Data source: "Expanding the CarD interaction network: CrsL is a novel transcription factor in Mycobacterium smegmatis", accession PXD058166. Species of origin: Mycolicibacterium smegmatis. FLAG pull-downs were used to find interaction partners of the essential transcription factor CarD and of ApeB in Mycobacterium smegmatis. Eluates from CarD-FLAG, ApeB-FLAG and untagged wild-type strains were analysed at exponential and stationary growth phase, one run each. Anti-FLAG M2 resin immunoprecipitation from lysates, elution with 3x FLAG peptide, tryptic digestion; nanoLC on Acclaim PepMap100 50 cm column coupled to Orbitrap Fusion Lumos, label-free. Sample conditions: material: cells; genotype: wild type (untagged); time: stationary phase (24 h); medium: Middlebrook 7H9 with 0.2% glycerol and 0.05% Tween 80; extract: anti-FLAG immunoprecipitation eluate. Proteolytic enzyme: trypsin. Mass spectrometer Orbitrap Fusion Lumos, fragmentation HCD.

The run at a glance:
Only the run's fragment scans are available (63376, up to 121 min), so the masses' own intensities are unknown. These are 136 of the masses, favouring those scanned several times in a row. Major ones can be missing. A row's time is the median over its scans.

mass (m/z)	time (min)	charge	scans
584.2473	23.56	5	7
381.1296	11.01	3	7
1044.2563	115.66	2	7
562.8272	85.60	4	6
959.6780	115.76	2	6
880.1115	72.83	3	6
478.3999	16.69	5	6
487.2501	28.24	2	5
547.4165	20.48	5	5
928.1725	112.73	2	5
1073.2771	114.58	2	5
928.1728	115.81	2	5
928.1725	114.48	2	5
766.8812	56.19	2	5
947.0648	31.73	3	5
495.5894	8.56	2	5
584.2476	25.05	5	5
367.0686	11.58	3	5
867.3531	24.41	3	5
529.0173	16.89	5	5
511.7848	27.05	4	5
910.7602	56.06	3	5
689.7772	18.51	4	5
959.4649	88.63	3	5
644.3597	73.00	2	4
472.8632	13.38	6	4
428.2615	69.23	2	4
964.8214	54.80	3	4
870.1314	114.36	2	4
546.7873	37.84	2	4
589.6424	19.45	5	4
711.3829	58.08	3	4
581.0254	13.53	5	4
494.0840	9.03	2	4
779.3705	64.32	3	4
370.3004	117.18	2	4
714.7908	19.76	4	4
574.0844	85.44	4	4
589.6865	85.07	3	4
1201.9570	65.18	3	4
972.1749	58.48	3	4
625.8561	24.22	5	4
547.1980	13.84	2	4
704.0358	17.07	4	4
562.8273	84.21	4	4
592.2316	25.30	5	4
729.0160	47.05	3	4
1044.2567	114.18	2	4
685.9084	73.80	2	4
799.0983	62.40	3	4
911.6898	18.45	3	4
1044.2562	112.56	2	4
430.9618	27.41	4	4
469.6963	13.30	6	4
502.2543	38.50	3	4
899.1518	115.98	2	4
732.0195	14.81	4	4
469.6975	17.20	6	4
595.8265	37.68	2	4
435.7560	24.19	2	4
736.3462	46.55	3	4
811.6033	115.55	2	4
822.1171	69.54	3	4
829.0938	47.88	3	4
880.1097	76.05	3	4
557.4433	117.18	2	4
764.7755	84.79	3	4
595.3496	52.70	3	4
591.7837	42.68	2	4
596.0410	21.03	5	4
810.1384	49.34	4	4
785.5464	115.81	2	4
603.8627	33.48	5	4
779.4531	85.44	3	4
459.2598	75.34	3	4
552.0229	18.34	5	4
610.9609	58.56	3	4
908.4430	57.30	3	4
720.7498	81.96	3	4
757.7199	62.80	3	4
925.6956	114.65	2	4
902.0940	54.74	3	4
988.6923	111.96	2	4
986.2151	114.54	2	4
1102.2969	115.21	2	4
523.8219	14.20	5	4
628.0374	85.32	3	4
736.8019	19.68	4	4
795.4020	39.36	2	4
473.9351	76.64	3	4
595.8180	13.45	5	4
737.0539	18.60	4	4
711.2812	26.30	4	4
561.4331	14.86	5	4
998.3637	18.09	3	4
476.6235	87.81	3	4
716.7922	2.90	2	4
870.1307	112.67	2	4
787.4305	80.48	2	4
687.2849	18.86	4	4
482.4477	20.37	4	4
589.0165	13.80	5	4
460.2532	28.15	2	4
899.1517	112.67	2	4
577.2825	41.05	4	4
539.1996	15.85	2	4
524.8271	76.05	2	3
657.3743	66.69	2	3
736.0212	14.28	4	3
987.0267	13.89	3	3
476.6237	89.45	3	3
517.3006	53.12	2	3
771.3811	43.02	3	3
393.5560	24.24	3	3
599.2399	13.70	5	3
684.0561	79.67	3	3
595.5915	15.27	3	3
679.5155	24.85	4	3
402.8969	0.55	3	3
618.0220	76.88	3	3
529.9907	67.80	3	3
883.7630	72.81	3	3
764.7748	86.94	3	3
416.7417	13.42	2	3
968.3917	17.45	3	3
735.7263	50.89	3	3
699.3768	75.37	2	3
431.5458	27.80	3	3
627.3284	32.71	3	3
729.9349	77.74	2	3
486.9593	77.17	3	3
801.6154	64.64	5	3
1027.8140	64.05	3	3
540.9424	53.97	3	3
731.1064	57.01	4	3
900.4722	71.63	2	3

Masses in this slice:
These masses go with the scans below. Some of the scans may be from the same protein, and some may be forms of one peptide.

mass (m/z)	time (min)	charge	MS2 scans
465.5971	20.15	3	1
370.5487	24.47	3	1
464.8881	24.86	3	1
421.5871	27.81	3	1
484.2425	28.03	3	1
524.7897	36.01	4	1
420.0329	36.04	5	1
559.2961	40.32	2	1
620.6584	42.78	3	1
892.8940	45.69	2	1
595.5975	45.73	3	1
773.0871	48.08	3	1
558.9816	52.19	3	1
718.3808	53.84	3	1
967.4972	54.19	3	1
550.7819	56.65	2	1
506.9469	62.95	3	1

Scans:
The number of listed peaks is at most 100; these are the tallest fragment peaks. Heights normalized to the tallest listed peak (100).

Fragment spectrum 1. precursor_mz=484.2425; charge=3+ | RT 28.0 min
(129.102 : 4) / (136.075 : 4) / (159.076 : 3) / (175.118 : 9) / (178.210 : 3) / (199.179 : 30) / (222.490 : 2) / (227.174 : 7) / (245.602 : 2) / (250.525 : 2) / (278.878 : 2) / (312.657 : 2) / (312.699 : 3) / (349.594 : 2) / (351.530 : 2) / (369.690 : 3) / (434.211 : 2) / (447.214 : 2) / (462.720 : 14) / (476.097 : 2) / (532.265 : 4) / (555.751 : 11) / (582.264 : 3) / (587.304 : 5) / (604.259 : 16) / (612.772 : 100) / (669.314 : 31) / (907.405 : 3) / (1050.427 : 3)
Labelled peaks: 175.118: y1; 199.179: a2; 227.174: b2; 369.690: y5^2; 434.211: y6^2; 462.720: y7^2; 555.751: y9^2; 582.264: y4; 604.259: y10-NH3^2; 612.772: y10^2; 669.314: y11^2; 907.405: y7-NH3
Candidate: LLNGEGERFMER 99%

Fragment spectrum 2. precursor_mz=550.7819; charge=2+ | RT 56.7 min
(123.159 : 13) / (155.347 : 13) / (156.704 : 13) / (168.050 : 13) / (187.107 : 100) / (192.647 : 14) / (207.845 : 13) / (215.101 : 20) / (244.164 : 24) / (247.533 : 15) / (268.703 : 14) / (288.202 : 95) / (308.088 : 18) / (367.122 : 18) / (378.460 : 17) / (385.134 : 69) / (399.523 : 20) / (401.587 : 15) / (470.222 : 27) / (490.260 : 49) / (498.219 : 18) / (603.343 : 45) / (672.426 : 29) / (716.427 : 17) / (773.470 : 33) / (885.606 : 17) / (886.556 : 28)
Labelled peaks: 288.202: y2; 367.122: b4-H2O; 385.134: b4; 470.222: a5; 490.260: y4; 498.219: b5; 603.343: y5; 716.427: y6
Candidate: (-17.03)-QGTDLLSDIR 90%

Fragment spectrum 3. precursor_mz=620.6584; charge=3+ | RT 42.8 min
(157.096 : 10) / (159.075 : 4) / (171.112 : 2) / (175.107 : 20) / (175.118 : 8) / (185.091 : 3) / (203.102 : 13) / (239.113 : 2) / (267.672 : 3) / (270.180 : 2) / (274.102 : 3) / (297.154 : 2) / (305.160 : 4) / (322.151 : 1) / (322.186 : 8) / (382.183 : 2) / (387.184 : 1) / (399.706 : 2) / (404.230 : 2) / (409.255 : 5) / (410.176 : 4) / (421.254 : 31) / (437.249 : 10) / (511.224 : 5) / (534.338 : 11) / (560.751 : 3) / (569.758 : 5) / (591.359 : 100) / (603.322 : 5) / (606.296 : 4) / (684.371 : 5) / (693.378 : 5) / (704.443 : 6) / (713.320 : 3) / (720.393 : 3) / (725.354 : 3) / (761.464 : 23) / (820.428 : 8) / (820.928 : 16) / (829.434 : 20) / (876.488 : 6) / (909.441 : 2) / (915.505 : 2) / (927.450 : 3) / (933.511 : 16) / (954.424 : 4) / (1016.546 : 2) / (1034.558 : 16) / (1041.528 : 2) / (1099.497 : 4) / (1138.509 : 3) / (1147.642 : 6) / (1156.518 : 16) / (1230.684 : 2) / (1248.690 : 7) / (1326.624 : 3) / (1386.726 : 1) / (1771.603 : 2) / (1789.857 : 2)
Labelled peaks: 159.075: internal-TG; 171.112: internal-GL; 175.107: a2; 175.118: y1; 185.091: b2-H2O; 203.102: b2; 239.113: internal-HT; 267.672: y4^2; 270.180: internal-GIV; 274.102: internal-TGD; 305.160: y2-NH3; 322.186: y2; 387.184: internal-LTGD; 404.230: y3-NH3; 410.176: internal-SNAH; 421.254: y3; 534.338: y4; 569.758: b12-H2O^2; 591.359: y5; 684.371: y13-H2O^2; 693.378: y13^2; 704.443: y6; 713.320: b7; 761.464: y7; 820.428: y16-H2O^2; 820.928: y16-NH3^2; 829.434: y16^2; 876.488: y8; 909.441: b9-H2O; 915.505: y9-H2O; 927.450: b9; 933.511: y9; 1016.546: y10-H2O; 1034.558: y10; 1099.497: b11; 1138.509: b12-H2O; 1147.642: y11; 1156.518: b12; 1230.684: y12-H2O; 1248.690: y12; 1326.624: b14
Candidate: TTSNAHTLTGDGLGIVFR 99%

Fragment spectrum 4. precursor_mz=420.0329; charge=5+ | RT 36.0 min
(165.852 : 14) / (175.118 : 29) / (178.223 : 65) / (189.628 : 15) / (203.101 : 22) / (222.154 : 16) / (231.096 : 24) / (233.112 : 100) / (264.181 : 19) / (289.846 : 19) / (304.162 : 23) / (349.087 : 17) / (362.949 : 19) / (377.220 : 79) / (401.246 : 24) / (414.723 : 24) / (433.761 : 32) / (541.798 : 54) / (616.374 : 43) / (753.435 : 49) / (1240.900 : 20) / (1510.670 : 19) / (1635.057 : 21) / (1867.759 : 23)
Labelled peaks: 175.118: y1; 203.101: a2; 231.096: b2; 304.162: y2; 377.220: y6^2; 433.761: y7^2; 541.798: y9^2; 616.374: y5; 753.435: y6
Candidate: TEETLKQALTDIHALKER 90%

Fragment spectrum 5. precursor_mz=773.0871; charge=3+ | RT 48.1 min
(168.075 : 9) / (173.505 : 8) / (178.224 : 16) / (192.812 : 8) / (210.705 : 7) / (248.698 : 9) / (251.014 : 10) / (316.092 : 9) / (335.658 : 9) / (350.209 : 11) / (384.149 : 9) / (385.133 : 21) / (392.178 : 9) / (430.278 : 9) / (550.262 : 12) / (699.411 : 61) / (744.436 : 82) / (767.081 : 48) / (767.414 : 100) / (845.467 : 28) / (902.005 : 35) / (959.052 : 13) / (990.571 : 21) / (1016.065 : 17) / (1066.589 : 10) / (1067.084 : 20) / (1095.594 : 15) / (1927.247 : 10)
Labelled peaks: 168.075: b2-H2O; 350.209: y6^2; 384.149: b4-H2O; 385.133: b4-NH3; 392.178: internal-LDY; 699.411: y6; 744.436: y12^2; 767.081: p-H2O^3; 767.414: p-NH3^3; 845.467: y14^2; 902.005: y15^2; 990.571: y8; 1016.065: y17^2; 1066.589: y18^2; 1067.084: y18^2+i
Candidate: QGTDLLSDIRLDYKPVVQTR 90%

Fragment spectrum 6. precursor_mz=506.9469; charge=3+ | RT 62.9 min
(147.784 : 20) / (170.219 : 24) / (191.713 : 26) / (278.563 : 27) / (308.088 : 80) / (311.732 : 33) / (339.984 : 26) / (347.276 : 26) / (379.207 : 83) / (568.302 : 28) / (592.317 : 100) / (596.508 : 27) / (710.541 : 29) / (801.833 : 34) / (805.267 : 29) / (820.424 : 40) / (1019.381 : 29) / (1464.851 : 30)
Labelled peaks: 379.207: y3; 568.302: b6-H2O; 592.317: y5; 820.424: y7
Candidate: LGTNSLLDINVFGR 60%; else anything else 40%

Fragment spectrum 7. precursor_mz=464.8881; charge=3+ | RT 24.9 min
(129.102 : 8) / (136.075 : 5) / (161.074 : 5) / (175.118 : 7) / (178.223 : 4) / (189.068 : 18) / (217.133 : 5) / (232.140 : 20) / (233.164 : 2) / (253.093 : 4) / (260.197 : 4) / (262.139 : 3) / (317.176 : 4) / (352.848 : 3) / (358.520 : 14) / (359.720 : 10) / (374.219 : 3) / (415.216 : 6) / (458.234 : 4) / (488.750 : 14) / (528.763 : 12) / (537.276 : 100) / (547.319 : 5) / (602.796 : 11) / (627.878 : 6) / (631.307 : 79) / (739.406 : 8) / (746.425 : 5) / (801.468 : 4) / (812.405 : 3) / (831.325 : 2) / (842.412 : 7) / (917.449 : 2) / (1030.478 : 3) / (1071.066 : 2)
Labelled peaks: 161.074: a2; 175.118: y1; 189.068: b2; 232.140: y2; 358.520: y9^3; 415.216: y7^2; 458.234: y4; 488.750: y8^2; 528.763: y9-NH3^2; 537.276: y9^2; 602.796: y10^2; 631.307: y11^2; 812.405: y7-NH3
Candidate: MGMPFNRTPEGR 99%

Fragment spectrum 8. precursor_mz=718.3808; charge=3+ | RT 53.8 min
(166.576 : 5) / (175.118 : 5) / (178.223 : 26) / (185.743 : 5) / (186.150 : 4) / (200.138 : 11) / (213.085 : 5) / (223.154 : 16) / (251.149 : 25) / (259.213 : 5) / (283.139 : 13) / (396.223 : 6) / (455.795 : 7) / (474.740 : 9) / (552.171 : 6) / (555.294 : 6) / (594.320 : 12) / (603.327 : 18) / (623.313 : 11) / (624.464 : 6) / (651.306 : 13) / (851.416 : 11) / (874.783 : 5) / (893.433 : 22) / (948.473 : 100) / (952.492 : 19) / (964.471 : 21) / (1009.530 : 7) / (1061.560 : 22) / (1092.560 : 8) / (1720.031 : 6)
Labelled peaks: 175.118: y1; 200.138: internal-AK; 213.085: internal-PD; 223.154: a2; 251.149: b2; 474.740: y8^2; 594.320: b11-H2O^2; 603.327: b11^2; 623.313: y5; 651.306: b6; 851.416: y7; 893.433: b8; 948.473: y8; 964.471: b9; 1061.560: y9; 1092.560: b10
Candidate: HLGEDVLEAKLPDITEFAR 99%

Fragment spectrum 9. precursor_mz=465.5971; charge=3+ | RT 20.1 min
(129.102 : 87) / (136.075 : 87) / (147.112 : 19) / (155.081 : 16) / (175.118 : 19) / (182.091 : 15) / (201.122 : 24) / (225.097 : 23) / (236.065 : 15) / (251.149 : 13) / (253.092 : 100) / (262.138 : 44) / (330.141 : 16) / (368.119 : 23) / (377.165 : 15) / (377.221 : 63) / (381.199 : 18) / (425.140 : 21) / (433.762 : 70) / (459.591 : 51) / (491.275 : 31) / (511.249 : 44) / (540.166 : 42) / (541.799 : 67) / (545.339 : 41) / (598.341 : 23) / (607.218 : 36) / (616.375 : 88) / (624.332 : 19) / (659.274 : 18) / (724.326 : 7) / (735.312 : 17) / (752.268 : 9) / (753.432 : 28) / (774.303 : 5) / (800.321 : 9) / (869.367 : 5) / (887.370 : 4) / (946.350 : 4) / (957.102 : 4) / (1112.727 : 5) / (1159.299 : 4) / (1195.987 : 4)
Against scan 4, the neutral mass is about 701.36 Da lighter. Recurring here: that scan's y1, y5, y6, y6^2, y7^2 and y9^2.
Labelled peaks: 175.118: y1; 182.091: b2-H2O; 251.149: internal-IH; 377.221: y6^2; 381.199: b7-H2O^2; 433.762: y7^2; 459.591: p-H2O^3; 491.275: y8^2; 511.249: b5-H2O; 541.799: y9^2; 545.339: y4; 598.341: y10^2; 616.375: y5; 624.332: b6-H2O; 753.432: y6
Candidate: QALTDIHALKER 99%

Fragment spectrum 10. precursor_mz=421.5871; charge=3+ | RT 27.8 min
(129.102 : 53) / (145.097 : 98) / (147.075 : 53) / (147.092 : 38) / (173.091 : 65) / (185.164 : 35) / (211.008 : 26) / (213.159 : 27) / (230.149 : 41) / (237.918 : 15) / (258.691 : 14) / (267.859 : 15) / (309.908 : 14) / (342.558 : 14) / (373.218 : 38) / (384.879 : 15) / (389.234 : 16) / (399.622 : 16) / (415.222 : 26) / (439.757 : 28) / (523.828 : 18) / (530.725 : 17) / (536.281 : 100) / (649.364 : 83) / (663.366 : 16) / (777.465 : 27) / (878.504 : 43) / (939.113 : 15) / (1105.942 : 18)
Labelled peaks: 145.097: a2; 173.091: b2; 185.164: internal-VL-CO; 213.159: internal-VL; 230.149: internal-TK; 373.218: y3; 389.234: y6^2; 439.757: y7^2; 536.281: y4; 649.364: y5; 777.465: y6; 878.504: y7
Candidate: TAVLTKLYPTR 99%

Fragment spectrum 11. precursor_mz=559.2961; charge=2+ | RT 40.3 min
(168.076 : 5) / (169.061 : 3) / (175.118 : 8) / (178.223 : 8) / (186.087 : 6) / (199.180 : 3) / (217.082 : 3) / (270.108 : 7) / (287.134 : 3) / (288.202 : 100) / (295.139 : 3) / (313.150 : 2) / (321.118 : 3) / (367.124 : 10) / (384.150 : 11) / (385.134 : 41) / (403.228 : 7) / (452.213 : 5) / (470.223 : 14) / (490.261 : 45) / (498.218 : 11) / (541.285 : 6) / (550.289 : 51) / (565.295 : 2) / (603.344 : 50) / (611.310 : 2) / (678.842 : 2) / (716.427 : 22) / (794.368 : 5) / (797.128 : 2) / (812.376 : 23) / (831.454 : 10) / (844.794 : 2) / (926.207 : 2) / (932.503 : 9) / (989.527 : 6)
Relative to scan 2, this peptide measures about 17.03 Da heavier. Shared peaks include that scan's y2, y4, y5 and y6.
Labelled peaks: 168.076: b2-H2O; 169.061: b2-NH3; 175.118: y1; 186.087: b2; 217.082: internal-TD; 270.108: b3-NH3; 287.134: b3; 288.202: y2; 384.150: b4-H2O; 385.134: b4-NH3; 403.228: y3; 490.261: y4; 498.218: b5-NH3; 550.289: p-H2O^2; 603.344: y5; 716.427: y6; 812.376: b8-H2O; 831.454: y7; 932.503: y8; 989.527: y9
Candidate: QGTDLLSDIR 99%

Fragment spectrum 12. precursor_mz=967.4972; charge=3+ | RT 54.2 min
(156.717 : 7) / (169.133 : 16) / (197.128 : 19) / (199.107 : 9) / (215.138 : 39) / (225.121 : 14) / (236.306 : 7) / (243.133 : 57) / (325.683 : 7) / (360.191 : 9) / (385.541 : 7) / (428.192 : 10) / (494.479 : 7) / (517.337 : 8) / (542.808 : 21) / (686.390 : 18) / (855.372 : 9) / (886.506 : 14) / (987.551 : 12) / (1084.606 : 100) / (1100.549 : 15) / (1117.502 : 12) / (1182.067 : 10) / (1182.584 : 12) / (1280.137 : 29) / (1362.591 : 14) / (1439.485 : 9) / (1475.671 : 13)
Labelled peaks: 169.133: internal-VP-CO; 197.128: internal-VP; 199.107: internal-PT; 215.138: a2; 225.121: b2-H2O; 243.133: b2; 360.191: internal-PVY; 542.808: y10^2; 686.390: y6; 886.506: y8; 987.551: y9; 1084.606: y10; 1100.549: y20^2; 1280.137: y23^2
Candidate: ELVPVYPTC(+57.02)HYVMGGIPTTVNGQVLR 90%

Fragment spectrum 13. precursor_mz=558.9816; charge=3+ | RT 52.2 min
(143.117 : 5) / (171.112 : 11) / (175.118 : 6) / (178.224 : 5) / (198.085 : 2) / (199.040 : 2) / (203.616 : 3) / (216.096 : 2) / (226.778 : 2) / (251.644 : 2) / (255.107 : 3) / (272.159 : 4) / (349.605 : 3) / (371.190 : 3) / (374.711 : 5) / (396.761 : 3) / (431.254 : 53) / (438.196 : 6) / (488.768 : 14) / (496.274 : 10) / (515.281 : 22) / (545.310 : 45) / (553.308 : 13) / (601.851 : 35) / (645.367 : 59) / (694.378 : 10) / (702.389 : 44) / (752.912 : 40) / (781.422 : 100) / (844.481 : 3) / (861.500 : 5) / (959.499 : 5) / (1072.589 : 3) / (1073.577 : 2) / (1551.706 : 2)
Labelled peaks: 143.117: a2; 171.112: b2; 175.118: y1; 198.085: internal-TN-H2O; 216.096: internal-TN; 272.159: b3; 374.711: y6^2; 431.254: y7^2; 488.768: y8^2; 545.310: y9^2; 553.308: p-NH3^3; 601.851: y10^2; 645.367: y11^2; 702.389: y12^2; 752.912: y13^2; 781.422: y14^2; 844.481: y7-NH3; 861.500: y7; 959.499: y8-NH3; 1072.589: y9-NH3
Candidate: LGTNSLLDINVFGRR 99%

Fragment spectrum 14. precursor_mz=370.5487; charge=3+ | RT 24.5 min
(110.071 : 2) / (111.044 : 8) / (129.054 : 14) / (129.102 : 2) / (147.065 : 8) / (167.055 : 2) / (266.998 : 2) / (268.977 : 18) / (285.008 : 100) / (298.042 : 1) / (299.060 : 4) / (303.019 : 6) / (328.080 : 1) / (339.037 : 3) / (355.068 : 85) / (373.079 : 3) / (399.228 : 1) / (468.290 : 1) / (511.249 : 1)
Labelled peaks: 110.071: immonium H; 129.102: y1-H2O; 399.228: y7^2; 468.290: y4; 511.249: b5-H2O
Candidate: QALTDIHALK 60%; else anything else 40%

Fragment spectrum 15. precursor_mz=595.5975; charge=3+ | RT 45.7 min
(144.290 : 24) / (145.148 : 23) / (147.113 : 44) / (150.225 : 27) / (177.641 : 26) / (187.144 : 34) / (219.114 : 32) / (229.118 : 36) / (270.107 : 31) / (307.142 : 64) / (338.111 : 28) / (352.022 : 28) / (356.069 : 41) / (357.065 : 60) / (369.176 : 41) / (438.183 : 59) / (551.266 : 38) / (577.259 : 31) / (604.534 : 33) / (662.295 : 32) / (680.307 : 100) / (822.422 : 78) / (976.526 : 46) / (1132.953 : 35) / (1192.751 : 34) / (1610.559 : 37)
Labelled peaks: 147.113: y1; 307.142: y2; 438.183: y3; 551.266: y4; 577.259: b6; 662.295: y5-H2O; 680.307: y5
Candidate: GGDYLADQDAVEIMC(+57.02)K 90%

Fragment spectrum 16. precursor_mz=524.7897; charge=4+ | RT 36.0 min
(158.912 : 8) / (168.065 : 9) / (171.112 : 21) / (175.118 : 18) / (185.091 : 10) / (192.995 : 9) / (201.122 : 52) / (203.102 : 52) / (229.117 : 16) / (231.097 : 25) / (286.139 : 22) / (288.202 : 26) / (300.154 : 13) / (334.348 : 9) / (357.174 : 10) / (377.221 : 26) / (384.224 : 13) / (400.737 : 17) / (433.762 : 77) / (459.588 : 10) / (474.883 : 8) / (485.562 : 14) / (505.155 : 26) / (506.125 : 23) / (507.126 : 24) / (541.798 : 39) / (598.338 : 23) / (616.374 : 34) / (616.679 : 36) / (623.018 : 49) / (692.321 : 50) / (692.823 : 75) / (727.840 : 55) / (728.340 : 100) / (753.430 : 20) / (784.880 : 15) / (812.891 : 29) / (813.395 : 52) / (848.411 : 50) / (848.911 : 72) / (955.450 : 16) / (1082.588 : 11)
Same neutral mass as scan 4, at another charge and at about the same time. Shared peaks include that scan's b2, y1, y5, y6, y6^2, y7^2 and y9^2.
Labelled peaks: 175.118: y1; 203.102: a2; 231.097: b2; 377.221: y6^2; 433.762: y7^2; 541.798: y9^2; 598.338: y10^2; 616.374: y5; 753.430: y6; 813.395: b7-NH3; 1082.588: y9
Candidate: TEETLKQALTDIHALKER 90%

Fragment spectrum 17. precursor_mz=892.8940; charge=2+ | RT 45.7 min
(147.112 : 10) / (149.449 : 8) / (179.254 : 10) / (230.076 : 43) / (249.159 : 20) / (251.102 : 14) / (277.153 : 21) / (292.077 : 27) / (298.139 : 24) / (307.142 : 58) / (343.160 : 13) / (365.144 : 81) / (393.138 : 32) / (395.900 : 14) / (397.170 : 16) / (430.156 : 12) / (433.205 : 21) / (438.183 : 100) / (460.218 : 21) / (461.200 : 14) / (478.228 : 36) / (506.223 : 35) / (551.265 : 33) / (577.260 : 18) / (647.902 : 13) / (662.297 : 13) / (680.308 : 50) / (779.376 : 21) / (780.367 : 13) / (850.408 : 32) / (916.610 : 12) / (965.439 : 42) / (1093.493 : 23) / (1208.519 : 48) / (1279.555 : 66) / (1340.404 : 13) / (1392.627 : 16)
The same neutral mass as scan 15, at another charge and at about the same time. Shared peaks include scan 15's b6, y1, y2, y3, y4 and y5.
Labelled peaks: 147.112: y1; 230.076: b3; 249.159: internal-YL-CO; 277.153: internal-YL; 292.077: internal-MC(+57.02); 307.142: y2; 365.144: a4; 393.138: b4; 430.156: internal-ADQD; 438.183: y3; 478.228: a5; 506.223: b5; 551.265: y4; 577.260: b6; 662.297: y5-H2O; 680.308: y5; 779.376: y6; 850.408: y7; 965.439: y8; 1093.493: y9; 1208.519: y10; 1279.555: y11
Candidate: GGDYLADQDAVEIMC(+57.02)K 99%

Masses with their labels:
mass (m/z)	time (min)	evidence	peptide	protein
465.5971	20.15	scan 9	QALTDIHALKER	sdhA
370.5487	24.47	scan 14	QALTDIHALK (uncertain)	sdhA, if the peptide is right
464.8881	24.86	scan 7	MGMPFNRTPEGR	sdhA
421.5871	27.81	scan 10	TAVLTKLYPTR	sdhA
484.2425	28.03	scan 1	LLNGEGERFMER	sdhA
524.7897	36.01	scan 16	TEETLKQALTDIHALKER	sdhA
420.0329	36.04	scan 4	TEETLKQALTDIHALKER	sdhA
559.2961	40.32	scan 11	QGTDLLSDIR	sdhA
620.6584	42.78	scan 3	TTSNAHTLTGDGLGIVFR	sdhA
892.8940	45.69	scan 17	GGDYLADQDAVEIMC(+57.02)K	sdhA
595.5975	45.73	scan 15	GGDYLADQDAVEIMC(+57.02)K	sdhA
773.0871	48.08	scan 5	QGTDLLSDIRLDYKPVVQTR	sdhA
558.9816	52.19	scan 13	LGTNSLLDINVFGRR	sdhA
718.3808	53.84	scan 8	HLGEDVLEAKLPDITEFAR	sdhA
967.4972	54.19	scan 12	ELVPVYPTC(+57.02)HYVMGGIPTTVNGQVLR	sdhA
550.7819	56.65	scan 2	(-17.03)-QGTDLLSDIR	sdhA
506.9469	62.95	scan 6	LGTNSLLDINVFGR (uncertain)	sdhA, if the peptide is right

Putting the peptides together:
- Scans 1, 2, 3, 4, 5, 7, 8, 9, 10, 11, 12, 13, 15, 16 and 17: 12 peptides of Succinate dehydrogenase flavoprotein subunit (sdhA, I7FYK4). These scans cover residues 31-41, 73-88, 100-111, 212-229, 265-276, 317-335, 345-370, 396-410, 471-488 and 557-576 of its 584 residues. Scans 6 and 14 may belong here too.